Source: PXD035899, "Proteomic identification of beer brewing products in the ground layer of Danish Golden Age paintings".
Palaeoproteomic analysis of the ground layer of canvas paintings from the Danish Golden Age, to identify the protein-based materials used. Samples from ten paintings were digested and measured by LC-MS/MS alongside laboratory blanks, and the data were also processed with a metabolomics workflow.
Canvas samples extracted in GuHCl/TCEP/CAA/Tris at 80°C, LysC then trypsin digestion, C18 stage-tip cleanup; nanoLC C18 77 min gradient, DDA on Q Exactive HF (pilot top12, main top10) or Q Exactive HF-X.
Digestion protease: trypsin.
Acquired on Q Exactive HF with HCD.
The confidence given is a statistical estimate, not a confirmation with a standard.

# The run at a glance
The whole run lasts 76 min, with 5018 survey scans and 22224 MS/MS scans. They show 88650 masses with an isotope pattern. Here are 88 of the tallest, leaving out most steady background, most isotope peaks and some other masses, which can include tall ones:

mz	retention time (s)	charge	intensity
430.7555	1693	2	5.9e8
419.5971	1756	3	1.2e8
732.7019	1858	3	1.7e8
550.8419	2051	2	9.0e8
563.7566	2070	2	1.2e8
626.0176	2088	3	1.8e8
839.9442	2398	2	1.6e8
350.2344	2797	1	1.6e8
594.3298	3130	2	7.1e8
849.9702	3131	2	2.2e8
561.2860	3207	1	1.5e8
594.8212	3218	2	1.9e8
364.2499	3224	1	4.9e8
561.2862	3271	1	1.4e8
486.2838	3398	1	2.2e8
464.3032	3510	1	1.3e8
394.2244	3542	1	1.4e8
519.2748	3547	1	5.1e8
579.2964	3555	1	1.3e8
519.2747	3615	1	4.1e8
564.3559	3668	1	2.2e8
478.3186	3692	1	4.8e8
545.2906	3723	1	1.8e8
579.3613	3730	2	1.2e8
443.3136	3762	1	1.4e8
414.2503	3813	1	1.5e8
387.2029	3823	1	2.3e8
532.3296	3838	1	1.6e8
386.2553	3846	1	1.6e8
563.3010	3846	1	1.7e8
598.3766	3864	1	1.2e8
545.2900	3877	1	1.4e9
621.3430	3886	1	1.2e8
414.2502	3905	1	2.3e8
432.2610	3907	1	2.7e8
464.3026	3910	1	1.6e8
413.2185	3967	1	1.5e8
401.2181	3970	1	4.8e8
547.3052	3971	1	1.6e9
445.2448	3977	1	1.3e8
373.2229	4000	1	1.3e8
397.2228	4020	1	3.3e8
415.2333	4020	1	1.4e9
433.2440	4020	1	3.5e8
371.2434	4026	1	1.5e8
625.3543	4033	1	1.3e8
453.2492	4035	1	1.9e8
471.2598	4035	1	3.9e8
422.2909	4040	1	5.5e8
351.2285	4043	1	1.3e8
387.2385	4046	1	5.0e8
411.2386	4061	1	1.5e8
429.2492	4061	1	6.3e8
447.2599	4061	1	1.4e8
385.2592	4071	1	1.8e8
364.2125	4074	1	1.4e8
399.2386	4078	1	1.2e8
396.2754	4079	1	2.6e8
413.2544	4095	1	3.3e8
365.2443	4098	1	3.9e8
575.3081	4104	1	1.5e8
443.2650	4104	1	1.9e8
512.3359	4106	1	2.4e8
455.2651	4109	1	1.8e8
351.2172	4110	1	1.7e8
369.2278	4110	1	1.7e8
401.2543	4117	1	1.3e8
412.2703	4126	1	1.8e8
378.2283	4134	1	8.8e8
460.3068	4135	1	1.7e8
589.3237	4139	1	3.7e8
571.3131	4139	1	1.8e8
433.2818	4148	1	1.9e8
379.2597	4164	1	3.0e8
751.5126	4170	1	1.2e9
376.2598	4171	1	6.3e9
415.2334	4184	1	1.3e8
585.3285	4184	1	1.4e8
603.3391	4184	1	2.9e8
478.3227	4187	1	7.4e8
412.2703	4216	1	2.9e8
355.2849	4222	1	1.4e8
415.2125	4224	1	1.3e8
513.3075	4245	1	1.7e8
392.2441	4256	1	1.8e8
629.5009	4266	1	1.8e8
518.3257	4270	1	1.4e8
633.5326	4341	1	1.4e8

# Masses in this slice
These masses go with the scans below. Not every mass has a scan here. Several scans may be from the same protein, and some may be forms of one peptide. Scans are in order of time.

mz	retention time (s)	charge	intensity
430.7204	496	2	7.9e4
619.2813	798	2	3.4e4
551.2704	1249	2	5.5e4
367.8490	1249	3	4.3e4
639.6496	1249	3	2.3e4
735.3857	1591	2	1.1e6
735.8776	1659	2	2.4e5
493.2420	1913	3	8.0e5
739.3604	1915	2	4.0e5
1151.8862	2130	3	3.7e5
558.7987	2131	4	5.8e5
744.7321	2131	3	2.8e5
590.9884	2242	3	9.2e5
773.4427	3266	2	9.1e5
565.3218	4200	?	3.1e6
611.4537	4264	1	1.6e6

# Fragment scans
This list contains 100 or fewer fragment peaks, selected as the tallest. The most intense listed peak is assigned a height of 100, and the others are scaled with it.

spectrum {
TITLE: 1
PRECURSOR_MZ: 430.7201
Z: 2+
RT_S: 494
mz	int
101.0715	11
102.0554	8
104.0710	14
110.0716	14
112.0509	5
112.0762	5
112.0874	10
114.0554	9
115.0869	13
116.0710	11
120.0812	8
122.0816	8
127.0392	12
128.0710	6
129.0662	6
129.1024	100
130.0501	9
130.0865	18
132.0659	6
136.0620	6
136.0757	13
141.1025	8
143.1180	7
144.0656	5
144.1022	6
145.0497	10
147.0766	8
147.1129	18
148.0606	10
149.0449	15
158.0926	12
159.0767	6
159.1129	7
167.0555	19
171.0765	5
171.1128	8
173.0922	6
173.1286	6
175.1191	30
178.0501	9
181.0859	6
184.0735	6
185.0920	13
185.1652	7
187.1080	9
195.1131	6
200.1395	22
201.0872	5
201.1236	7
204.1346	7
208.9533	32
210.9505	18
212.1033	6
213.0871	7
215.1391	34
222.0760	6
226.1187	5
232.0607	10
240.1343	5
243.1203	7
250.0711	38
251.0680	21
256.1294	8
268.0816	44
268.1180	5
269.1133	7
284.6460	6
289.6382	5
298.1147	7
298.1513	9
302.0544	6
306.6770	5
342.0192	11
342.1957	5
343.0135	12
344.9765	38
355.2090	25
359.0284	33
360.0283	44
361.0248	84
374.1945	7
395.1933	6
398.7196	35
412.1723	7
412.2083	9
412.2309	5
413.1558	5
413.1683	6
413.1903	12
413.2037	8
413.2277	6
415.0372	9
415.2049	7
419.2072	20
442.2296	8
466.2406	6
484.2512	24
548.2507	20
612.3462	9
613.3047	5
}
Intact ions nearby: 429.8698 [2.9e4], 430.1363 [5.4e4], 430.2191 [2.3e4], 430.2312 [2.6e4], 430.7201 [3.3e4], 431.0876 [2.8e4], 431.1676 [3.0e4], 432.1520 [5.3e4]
Assignment: [+42.0106]-AAKEPM[+15.9949]R - weak, 45%
Protein: Malate dehydrogenase (CFC21_006430, A0A9R1DBY9, Triticum aestivum), if the peptide is right
Marked peaks: 102.0554 imm(E) | 112.0874 imm(R-NH3) | 114.0554 b1 | 158.0926 y1-NH3 | 175.1191 y1 | 185.0920 b2 | 342.1957 y6-CH4SO²⁺ | 355.2090 y3-CH4SO | 374.1945 y6²⁺ | 398.7196 prec-CH4SO²⁺ | 419.2072 y3 | 442.2296 b4 | 484.2512 y4-CH4SO | 548.2507 y4 | 612.3462 y5-CH4SO

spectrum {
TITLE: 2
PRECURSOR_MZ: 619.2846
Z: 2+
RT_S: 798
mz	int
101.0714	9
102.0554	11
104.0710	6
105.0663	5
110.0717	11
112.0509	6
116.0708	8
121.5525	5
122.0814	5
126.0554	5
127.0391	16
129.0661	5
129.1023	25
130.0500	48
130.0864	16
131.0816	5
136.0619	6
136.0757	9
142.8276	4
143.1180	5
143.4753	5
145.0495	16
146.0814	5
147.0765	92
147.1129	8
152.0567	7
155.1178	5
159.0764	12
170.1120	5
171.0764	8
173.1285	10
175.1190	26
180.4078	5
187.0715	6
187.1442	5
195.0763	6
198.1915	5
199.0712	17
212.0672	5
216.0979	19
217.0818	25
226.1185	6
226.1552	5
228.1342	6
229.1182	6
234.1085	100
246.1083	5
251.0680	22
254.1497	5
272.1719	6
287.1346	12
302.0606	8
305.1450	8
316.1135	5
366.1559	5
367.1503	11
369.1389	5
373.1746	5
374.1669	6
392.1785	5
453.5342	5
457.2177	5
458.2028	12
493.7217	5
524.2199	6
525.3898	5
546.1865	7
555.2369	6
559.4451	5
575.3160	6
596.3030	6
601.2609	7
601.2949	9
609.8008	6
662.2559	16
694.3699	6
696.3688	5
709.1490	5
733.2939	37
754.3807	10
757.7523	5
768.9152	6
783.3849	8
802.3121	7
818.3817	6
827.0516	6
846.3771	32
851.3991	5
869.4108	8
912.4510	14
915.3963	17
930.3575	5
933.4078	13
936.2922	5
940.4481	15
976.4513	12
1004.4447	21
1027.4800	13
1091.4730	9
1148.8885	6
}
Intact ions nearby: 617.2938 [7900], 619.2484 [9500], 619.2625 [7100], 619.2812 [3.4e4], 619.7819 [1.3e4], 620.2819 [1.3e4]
Assignment: RM[+15.9949]EGGDALSASQ - very strong, 99%
Protein: Glutenin, high molecular weight subunit DY10 (GLU-D1-2B, P10387, Triticum aestivum) (or a close relative)
Marked peaks: 101.0714 imm(Q) | 102.0554 imm(E) | 129.0661 y1-H2O | 130.0500 y1-NH3 | 131.0816 internal SA-CO | 147.0765 y1 | 159.0764 internal SA | 187.0715 internal EG | 216.0979 y2-H2O | 217.0818 y2-NH3 | 234.1085 y2 | 246.1083 internal SAS | 287.1346 y3-H2O | 305.1450 y3 | 367.1503 b7²⁺ | 374.1669 y4-H2O | 392.1785 y4 | 458.2028 b9-H2O²⁺ | 493.7217 b10-H2O²⁺ | 662.2559 b6 | 733.2939 b7 | 818.3817 a8 | 846.3771 b8 | 869.4108 b9-CH4SO | 915.3963 b9-H2O | 933.4078 b9 | 940.4481 b10-CH4SO | 976.4513 a10 | 1004.4447 b10 | 1027.4800 b11-CH4SO | 1091.4730 b11

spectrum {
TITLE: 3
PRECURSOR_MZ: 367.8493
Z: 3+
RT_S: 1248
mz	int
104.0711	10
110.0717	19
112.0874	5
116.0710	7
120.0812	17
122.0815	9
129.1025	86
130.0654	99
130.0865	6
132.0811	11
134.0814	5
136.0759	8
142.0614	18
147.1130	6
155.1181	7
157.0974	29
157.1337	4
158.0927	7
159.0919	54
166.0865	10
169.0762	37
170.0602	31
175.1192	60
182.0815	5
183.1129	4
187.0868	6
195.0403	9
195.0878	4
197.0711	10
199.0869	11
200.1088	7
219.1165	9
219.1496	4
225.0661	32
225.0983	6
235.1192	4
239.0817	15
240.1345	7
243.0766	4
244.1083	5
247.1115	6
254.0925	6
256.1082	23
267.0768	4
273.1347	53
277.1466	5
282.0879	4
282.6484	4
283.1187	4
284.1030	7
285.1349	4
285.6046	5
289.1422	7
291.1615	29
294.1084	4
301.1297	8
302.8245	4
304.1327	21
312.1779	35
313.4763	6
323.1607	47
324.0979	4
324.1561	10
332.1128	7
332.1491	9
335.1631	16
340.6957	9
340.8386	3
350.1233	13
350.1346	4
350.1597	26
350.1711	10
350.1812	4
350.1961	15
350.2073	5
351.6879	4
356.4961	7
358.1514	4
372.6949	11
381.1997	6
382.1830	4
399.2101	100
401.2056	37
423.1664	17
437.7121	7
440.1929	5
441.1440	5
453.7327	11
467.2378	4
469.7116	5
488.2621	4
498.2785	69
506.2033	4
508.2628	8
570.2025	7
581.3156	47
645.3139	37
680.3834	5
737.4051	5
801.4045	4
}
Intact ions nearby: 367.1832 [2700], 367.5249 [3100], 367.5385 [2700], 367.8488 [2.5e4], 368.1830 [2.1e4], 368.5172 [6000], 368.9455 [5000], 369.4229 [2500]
Assignment: NWGVM[+15.9949]VSHR - very strong, 99%
Protein: Enolase 2 (ENO2, P00925, Saccharomyces cerevisiae)
Marked peaks: 110.0717 imm(H) | 112.0874 imm(R-NH3) | 158.0927 y1-NH3 | 159.0919 imm(W) | 175.1192 y1 | 200.1088 y3²⁺ | 273.1347 a2 | 283.1187 b2-H2O | 284.1030 b2-NH3 | 291.1615 y5-CH4SO²⁺ | 301.1297 b2 | 304.1327 internal GVM[+15.9949] | 312.1779 y2 | 323.1607 y5²⁺ | 340.6957 y6-CH4SO²⁺ | 358.1514 b3 | 372.6949 y6²⁺ | 381.1997 y3-H2O | 382.1830 y3-NH3 | 399.2101 y3 | 401.2056 y7²⁺ | 440.1929 b4-NH3 | 498.2785 y4 | 581.3156 y5-CH4SO | 645.3139 y5 | 680.3834 y6-CH4SO | 737.4051 y7-CH4SO | 801.4045 y7

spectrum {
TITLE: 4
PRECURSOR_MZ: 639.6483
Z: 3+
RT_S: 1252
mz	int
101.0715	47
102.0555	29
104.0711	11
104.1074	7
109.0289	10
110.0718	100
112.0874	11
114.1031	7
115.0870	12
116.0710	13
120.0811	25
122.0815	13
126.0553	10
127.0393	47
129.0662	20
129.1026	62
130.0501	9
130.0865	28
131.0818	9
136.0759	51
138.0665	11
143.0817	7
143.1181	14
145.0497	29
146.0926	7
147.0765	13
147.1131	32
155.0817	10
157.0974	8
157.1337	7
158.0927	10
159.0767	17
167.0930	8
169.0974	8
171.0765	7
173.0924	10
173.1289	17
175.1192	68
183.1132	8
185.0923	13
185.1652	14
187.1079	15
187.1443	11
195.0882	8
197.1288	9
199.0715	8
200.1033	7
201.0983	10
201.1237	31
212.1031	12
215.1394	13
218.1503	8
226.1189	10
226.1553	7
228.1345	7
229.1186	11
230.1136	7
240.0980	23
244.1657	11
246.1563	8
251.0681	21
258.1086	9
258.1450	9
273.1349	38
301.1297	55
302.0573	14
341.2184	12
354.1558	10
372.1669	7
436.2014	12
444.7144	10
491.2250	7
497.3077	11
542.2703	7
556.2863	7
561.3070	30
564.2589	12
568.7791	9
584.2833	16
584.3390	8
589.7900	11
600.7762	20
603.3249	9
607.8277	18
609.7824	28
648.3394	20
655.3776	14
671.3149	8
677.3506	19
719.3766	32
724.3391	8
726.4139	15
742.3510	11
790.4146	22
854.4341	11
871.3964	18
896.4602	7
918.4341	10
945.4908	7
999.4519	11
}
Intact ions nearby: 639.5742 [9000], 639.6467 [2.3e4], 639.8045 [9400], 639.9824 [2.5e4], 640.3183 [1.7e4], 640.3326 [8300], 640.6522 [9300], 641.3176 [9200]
Assignment: SPYHVSAEQQAASPM[+15.9949]VAK - strong, 95%; alternatively SPYHVSAEQQAASP[+15.9949]MVAK - very weak, 5%
Protein: Glutenin, high molecular weight subunit DY10 (GLU-D1-2B, P10387, Triticum aestivum) (or a close relative)
Marked peaks for the leading candidate: 101.0715 imm(Q) | 102.0555 imm(E) | 110.0718 imm(H) | 129.1026 y1-H2O | 130.0865 y1-NH3 | 136.0759 imm(Y) | 147.1131 y1 | 157.0974 a2 | 185.0923 b2 | 201.1237 y2-NH3 | 212.1031 internal AAS-H2O | 218.1503 y2 | 230.1136 internal AAS | 258.1450 internal VSA | 436.2014 b8²⁺ | 491.2250 b9-H2O²⁺ | 497.3077 y5-CH4SO | 556.2863 a5 | 561.3070 y5 | 564.2589 b10²⁺ | 584.2833 b5 | 584.3390 y6-CH4SO | 648.3394 y6 | 655.3776 y7-CH4SO | 671.3149 b6 | 719.3766 y7 | 724.3391 b7-H2O | 726.4139 y8-CH4SO | 742.3510 b7 | 790.4146 y8 | 871.3964 b8 | 999.4519 b9

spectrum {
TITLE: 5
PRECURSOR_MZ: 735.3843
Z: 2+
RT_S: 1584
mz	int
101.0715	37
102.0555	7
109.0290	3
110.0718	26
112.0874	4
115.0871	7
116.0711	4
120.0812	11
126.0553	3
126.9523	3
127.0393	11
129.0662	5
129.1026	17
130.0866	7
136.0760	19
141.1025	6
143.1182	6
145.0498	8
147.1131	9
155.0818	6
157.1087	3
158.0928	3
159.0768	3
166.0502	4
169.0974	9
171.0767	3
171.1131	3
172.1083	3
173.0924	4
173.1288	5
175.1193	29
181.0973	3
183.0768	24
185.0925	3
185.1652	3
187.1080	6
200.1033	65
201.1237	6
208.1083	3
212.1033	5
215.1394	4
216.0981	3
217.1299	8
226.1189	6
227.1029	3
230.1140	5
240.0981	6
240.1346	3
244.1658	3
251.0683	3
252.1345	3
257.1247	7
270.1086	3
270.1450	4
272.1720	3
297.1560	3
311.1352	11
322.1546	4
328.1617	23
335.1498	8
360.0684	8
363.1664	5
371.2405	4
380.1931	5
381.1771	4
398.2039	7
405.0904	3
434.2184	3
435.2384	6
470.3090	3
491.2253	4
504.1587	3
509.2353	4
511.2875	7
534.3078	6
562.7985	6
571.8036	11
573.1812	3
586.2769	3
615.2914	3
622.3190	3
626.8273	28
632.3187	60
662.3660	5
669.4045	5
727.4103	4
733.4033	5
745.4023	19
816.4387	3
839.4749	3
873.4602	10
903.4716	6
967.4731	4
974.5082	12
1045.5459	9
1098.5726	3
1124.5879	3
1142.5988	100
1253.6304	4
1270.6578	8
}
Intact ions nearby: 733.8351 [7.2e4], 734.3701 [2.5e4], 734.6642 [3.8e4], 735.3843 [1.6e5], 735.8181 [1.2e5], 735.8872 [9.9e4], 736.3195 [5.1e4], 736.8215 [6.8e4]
Assignment: AQQPATQLPTVC[+57.0215]R - very strong, 99%
Protein: Glutenin, high molecular weight subunit DY10 (GLU-D1-2B, P10387, Triticum aestivum) (or a close relative)
Marked peaks: 101.0715 imm(Q) | 112.0874 imm(R-NH3) | 141.1025 internal PA-CO | 155.0818 internal AT-H2O | 157.1087 y1-H2O | 158.0928 y1-NH3 | 169.0974 internal PA | 172.1083 a2 | 173.0924 internal AT | 173.1288 internal TV-CO | 175.1193 y1 | 183.0768 b2-NH3 | 200.1033 b2 | 201.1237 internal TV | 212.1033 internal TQ-H2O | 226.1189 internal QP | 230.1140 internal TQ | 252.1345 internal PAT-H2O | 257.1247 internal QQ | 270.1450 internal PAT | 297.1560 internal QPA | 311.1352 b3-NH3 | 328.1617 b3 | 335.1498 y2 | 398.2039 internal QPAT | 434.2184 y3 | 511.2875 internal PATQL | 562.7985 y10-H2O²⁺ | 571.8036 y10²⁺ | 615.2914 y5-NH3 | 626.8273 y11-H2O²⁺ | 632.3187 y5 | 745.4023 y6 | 873.4602 y7 | 974.5082 y8 | 1045.5459 y9 | 1124.5879 y10-H2O | 1142.5988 y10 | 1253.6304 y11-NH3 | 1270.6578 y11

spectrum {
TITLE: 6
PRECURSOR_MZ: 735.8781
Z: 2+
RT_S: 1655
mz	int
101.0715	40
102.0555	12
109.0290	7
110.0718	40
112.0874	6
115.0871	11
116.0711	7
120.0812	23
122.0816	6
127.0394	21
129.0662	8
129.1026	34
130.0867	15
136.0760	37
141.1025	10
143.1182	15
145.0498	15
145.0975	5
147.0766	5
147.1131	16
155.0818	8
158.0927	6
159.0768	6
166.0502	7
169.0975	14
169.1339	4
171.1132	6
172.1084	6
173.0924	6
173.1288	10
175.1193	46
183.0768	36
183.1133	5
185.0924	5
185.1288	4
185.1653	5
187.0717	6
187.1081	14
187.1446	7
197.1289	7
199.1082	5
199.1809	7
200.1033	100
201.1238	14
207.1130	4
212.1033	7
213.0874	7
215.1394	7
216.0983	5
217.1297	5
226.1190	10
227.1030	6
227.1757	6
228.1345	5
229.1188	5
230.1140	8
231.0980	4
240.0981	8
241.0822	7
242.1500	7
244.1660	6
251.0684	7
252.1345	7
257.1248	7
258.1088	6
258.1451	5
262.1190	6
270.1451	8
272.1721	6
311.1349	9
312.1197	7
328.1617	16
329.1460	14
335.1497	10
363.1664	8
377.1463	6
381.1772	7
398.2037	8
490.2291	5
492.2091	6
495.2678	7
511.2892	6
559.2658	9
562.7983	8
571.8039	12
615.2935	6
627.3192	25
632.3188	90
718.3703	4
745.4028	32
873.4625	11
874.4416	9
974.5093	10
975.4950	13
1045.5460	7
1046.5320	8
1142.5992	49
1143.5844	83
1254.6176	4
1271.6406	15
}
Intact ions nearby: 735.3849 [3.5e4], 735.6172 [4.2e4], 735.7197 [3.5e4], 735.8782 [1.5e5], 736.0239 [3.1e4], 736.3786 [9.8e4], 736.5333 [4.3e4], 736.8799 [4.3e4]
Against scan 5, this peptide measures about 0.99 Da heavier. Recurring here: scan 5's y2, y5, y6, y7, y8, y9, y10 and y10²⁺. Moved by the same mass: scan 5's b3 to 329.1460, y11 to 1271.6406.
Assignment: AQQ[+0.9840]PATQLPTVC[+57.0215]R - moderate, 80%; alternatively AQQPATQ[+0.9840]LPTVC[+57.0215]R - very weak, 15%
Protein: Glutenin, high molecular weight subunit DY10 (GLU-D1-2B, P10387, Triticum aestivum) (or a close relative)
Marked peaks for the leading candidate: 101.0715 imm(Q) | 112.0874 imm(R-NH3) | 158.0927 y1-NH3 | 172.1084 a2 | 175.1193 y1 | 183.0768 b2-NH3 | 200.1033 b2 | 252.1345 internal PAT-H2O | 270.1451 internal PAT | 311.1349 b3-H2O | 312.1197 b3-NH3 | 329.1460 b3 | 335.1497 y2 | 398.2037 internal PATQ | 511.2892 internal PATQL | 562.7983 y10-H2O²⁺ | 571.8039 y10²⁺ | 615.2935 y5-NH3 | 627.3192 y11-H2O²⁺ | 632.3188 y5 | 745.4028 y6 | 873.4625 y7 | 974.5093 y8 | 1045.5460 y9 | 1142.5992 y10 | 1254.6176 y11-NH3 | 1271.6406 y11

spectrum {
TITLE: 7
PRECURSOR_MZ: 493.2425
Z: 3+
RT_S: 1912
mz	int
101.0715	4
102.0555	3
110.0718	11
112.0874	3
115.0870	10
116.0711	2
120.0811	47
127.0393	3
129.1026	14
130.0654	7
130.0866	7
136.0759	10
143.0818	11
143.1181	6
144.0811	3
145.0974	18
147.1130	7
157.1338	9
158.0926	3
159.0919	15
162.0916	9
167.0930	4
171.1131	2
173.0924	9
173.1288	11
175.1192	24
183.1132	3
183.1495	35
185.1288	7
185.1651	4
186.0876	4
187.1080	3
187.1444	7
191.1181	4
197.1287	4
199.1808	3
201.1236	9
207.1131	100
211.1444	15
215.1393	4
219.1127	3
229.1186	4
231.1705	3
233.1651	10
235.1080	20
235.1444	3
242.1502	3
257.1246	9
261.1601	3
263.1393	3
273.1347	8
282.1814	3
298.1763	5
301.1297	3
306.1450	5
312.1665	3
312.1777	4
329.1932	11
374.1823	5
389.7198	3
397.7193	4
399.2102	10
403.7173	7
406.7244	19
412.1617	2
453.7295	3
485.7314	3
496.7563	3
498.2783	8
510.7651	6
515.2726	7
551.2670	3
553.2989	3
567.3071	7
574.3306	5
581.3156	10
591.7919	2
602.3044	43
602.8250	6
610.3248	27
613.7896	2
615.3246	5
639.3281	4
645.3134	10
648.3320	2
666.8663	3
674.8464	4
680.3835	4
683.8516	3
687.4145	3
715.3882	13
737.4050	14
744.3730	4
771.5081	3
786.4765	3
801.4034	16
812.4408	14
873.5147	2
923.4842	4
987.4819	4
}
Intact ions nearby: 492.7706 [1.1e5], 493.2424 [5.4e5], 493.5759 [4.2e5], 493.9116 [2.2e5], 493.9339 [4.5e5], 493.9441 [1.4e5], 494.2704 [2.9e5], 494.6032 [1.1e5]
Compared with scan 3, the neutral mass is about 376.18 Da heavier. The peaks in common include scan 3's y1, y2, y3, y4, y5 and y7.
Assignment: SFAANWGVM[+15.9949]VSHR - very strong, 99%
Protein: Enolase 2 (ENO2, P00925, Saccharomyces cerevisiae)
Marked peaks: 110.0718 imm(H) | 112.0874 imm(R-NH3) | 120.0811 imm(F) | 158.0926 y1-NH3 | 159.0919 imm(W) | 175.1192 y1 | 207.1131 a2 | 235.1080 b2 | 257.1246 internal AAN | 306.1450 b3 | 312.1777 y2 | 399.2102 y3 | 485.7314 y8-NH3²⁺ | 498.2783 y4 | 551.2670 y9²⁺ | 581.3156 y5-CH4SO | 613.7896 y11-NH3²⁺ | 645.3134 y5 | 680.3835 y6-CH4SO | 737.4050 y7-CH4SO | 801.4034 y7 | 923.4842 y8-CH4SO | 987.4819 y8

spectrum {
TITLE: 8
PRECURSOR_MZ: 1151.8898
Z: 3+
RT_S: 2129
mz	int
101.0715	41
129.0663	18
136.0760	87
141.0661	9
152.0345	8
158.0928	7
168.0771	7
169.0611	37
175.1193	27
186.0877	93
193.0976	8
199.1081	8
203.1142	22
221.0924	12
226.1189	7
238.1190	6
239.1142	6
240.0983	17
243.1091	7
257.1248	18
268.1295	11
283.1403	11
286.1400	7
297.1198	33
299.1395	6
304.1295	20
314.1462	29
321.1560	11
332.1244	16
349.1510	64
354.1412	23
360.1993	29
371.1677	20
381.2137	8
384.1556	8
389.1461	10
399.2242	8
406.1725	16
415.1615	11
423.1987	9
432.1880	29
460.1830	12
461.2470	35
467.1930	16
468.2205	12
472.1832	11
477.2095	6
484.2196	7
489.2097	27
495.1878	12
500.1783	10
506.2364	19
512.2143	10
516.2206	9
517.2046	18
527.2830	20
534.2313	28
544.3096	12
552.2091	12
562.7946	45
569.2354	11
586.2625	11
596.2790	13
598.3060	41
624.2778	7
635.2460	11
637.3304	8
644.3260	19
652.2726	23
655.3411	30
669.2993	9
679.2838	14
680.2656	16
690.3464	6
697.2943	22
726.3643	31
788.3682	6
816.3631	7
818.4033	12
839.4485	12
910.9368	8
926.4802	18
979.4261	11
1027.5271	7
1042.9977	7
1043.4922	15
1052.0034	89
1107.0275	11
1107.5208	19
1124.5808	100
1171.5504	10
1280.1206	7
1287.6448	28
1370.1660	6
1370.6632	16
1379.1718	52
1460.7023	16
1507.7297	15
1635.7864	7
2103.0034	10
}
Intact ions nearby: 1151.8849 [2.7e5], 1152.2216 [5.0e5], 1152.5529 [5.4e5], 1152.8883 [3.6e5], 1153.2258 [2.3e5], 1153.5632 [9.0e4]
Assignment: GQQGYYPTSLQQPGQGQQGYYPTSLQHTGQR - very strong, 99%
Protein: Glutenin, high molecular weight subunit DY10 (GLU-D1-2B, P10387, Triticum aestivum)
Marked peaks: 101.0715 imm(Q) | 136.0760 imm(Y) | 158.0928 a2 | 168.0771 b2-H2O | 169.0611 b2-NH3 | 175.1193 y1 | 186.0877 b2 | 193.0976 internal GY-CO | 199.1081 internal PT | 221.0924 internal GY | 226.1189 internal QP | 239.1142 internal HT | 243.1091 internal GQG | 257.1248 internal QQ | 268.1295 internal PTS-H2O | 283.1403 internal QPG | 286.1400 internal PTS | 297.1198 b3-NH3 | 314.1462 b3 | 349.1510 internal QGY | 354.1412 b4-NH3 | 360.1993 y3 | 371.1677 b4 | 384.1556 internal GYY | 399.2242 internal PTSL | 461.2470 y4 | 468.2205 internal PGQGQ | 477.2095 internal QQGY | 506.2364 a5 | 512.2143 internal QGYY | 516.2206 b5-H2O | 517.2046 b5-NH3 | 527.2830 internal PTSLQ | 534.2313 b5 | 562.7946 y10²⁺ | 596.2790 internal PGQGQQ | 598.3060 y5 | 644.3260 y11²⁺ | 655.3411 internal PTSLQQ | 669.2993 a6 | 679.2838 b6-H2O | 680.2656 b6-NH3 | 697.2943 b6 | 726.3643 y6 | 818.4033 y14²⁺ | 839.4485 y7 | 910.9368 y16²⁺ | 926.4802 y8 | 1027.5271 y9 | 1042.9977 y19-H2O²⁺ | 1043.4922 y19-NH3²⁺ | 1052.0034 y19²⁺ | 1107.0275 y20-H2O²⁺ | 1107.5208 y20-NH3²⁺ | 1124.5808 y10 | 1171.5504 y21-NH3²⁺ | 1280.1206 y23²⁺ | 1287.6448 y11 | 1370.1660 y25-H2O²⁺ | 1370.6632 y25-NH3²⁺ | 1379.1718 y25²⁺ | 1460.7023 y26²⁺ | 1507.7297 y13 | 1635.7864 y14 | 2103.0034 y19

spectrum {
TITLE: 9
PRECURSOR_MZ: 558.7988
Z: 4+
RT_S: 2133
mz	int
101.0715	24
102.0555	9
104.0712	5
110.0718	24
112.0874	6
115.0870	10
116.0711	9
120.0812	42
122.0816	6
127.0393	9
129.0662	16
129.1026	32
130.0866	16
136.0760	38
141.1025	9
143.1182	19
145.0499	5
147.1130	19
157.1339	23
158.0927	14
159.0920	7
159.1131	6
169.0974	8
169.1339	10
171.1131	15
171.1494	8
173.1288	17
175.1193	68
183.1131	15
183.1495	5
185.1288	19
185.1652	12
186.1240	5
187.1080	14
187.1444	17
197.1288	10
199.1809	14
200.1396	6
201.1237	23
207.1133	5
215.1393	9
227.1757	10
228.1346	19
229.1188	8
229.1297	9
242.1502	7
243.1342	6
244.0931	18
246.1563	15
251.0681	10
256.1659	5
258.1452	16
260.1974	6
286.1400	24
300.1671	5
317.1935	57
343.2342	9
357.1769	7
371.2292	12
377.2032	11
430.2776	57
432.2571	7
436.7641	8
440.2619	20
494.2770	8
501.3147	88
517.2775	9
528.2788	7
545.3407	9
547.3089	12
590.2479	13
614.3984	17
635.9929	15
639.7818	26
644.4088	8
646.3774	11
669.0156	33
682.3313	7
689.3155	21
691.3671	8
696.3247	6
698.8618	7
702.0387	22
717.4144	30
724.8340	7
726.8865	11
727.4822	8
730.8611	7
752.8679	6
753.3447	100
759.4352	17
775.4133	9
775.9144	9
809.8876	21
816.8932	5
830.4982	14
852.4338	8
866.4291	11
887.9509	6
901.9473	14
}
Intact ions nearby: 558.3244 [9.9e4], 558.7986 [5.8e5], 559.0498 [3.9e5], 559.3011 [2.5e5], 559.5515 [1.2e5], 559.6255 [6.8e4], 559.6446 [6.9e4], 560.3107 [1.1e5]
Assignment: LERECRGAVVSCSDILALAAR - strong, 90%
Protein: Peroxidase (Prx5, Q40069, Hordeum vulgare)
Marked peaks: 102.0555 imm(E) | 112.0874 imm(R-NH3) | 158.0927 y1-NH3 | 175.1193 y1 | 215.1393 a2 | 228.1346 internal GAV | 229.1297 y2-NH3 | 243.1342 b2 | 246.1563 y2 | 256.1659 internal ALA | 300.1671 y3-NH3 | 317.1935 y3 | 430.2776 y4 | 501.3147 y5 | 528.2788 b4 | 614.3984 y6 | 727.4822 y7 | 753.3447 b14²⁺ | 809.8876 b15²⁺ | 866.4291 b16²⁺ | 901.9473 b17²⁺

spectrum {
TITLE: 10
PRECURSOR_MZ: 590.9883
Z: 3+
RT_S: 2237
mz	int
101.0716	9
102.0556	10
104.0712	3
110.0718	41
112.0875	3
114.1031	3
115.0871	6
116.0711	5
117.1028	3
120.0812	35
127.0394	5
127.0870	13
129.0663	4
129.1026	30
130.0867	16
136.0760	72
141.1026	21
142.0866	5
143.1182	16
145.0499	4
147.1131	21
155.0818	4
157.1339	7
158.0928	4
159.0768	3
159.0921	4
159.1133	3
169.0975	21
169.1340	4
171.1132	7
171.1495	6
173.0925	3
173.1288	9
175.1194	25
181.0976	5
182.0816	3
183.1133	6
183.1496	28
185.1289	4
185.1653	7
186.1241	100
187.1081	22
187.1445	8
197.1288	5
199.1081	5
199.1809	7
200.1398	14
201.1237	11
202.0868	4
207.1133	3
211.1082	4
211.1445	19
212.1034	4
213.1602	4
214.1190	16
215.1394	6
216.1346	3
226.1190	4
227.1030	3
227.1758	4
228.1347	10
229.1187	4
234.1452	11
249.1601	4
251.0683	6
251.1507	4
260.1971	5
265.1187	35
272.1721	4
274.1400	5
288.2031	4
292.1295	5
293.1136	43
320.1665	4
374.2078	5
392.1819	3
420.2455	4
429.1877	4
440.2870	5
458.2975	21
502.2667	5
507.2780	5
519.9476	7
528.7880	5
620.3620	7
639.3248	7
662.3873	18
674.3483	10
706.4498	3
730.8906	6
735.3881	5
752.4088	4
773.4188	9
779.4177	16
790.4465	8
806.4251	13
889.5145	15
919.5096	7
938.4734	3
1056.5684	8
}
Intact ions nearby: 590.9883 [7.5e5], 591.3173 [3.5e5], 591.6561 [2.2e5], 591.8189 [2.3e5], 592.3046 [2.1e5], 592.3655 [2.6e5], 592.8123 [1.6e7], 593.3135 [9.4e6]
Assignment: NVPLYQHLADLSK[+58.0055]SK - moderate, 75%
Protein: Enolase 2 (ENO2, P00925, Saccharomyces cerevisiae), if the peptide is right
Marked peaks: 101.0716 imm(Q) | 110.0718 imm(H) | 129.1026 y1-H2O | 130.0867 y1-NH3 | 136.0760 imm(Y) | 147.1131 y1 | 186.1241 a2 | 214.1190 b2 | 216.1346 y2-H2O | 234.1452 y2 | 374.2078 internal PLY | 420.2455 y3 | 429.1877 internal YQH | 502.2667 internal PLYQ | 507.2780 y4 | 519.9476 y13³⁺ | 528.7880 y9²⁺ | 620.3620 y5 | 639.3248 internal PLYQH | 674.3483 y11²⁺ | 730.8906 y12²⁺ | 735.3881 y6 | 752.4088 internal PLYQHL | 779.4177 y13²⁺ | 806.4251 y7 | 919.5096 y8 | 1056.5684 y9

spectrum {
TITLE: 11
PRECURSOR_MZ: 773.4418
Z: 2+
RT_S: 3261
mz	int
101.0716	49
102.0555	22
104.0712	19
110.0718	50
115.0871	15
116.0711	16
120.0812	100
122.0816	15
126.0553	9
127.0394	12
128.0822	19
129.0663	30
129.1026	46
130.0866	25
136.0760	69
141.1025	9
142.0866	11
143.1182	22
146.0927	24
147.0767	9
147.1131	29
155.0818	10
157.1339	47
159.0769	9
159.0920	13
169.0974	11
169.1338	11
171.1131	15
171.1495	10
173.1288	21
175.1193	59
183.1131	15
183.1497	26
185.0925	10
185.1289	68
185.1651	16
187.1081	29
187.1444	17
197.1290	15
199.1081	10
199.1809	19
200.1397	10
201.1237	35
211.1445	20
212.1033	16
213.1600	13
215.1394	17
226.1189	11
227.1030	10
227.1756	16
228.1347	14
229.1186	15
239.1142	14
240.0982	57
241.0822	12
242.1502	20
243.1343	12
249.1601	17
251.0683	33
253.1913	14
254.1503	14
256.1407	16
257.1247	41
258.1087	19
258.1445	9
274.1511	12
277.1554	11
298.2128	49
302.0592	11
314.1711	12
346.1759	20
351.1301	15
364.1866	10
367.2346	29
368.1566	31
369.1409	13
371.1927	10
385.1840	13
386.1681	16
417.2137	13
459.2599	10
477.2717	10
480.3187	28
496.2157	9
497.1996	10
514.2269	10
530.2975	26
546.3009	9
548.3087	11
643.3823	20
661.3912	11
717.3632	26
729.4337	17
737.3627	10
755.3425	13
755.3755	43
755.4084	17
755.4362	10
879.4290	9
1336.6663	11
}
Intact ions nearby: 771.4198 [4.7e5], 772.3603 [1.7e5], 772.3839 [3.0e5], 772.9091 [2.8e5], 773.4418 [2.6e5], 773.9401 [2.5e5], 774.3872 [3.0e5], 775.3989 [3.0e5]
Assignment: none found

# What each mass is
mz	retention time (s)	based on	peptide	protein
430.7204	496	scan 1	[+42.0106]-AAKEPM[+15.9949]R (only a guess)	Malate dehydrogenase (A0A9R1DBY9), if the peptide is right
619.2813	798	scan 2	RM[+15.9949]EGGDALSASQ	GLU-D1-2B (or a close relative)
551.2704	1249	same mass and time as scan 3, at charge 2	NWGVM[+15.9949]VSHR	ENO2
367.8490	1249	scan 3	NWGVM[+15.9949]VSHR	ENO2
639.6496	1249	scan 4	SPYHVSAEQQAASPM[+15.9949]VAK (site uncertain)	GLU-D1-2B (or a close relative)
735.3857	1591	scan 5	AQQPATQLPTVC[+57.0215]R	GLU-D1-2B (or a close relative)
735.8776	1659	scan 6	AQQ[+0.9840]PATQLPTVC[+57.0215]R (site uncertain)	GLU-D1-2B (or a close relative)
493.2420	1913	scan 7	SFAANWGVM[+15.9949]VSHR	ENO2
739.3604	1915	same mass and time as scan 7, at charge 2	SFAANWGVM[+15.9949]VSHR	ENO2
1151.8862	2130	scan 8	GQQGYYPTSLQQPGQGQQGYYPTSLQHTGQR	GLU-D1-2B
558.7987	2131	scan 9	LERECRGAVVSCSDILALAAR	Prx5
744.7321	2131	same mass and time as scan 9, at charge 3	LERECRGAVVSCSDILALAAR	Prx5
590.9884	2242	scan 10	NVPLYQHLADLSK[+58.0055]SK (uncertain)	ENO2, if the peptide is right
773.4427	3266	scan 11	unlabelled	-
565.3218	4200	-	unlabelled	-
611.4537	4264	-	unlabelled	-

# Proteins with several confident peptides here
- Scans 2, 4, 5, 6 and 8: 4 peptides of Glutenin, high molecular weight subunit DY10 (GLU-D1-2B, P10387, Triticum aestivum). These scans cover residues 185-215 and 607-648 of its 648 residues. 3 of the peptides could also come from a close relative.
- Scans 3 and 7: 2 peptides of Enolase 2 (ENO2, P00925, Saccharomyces cerevisiae). These scans cover residues 363-375 of its 437 residues. Scan 10 may belong here too.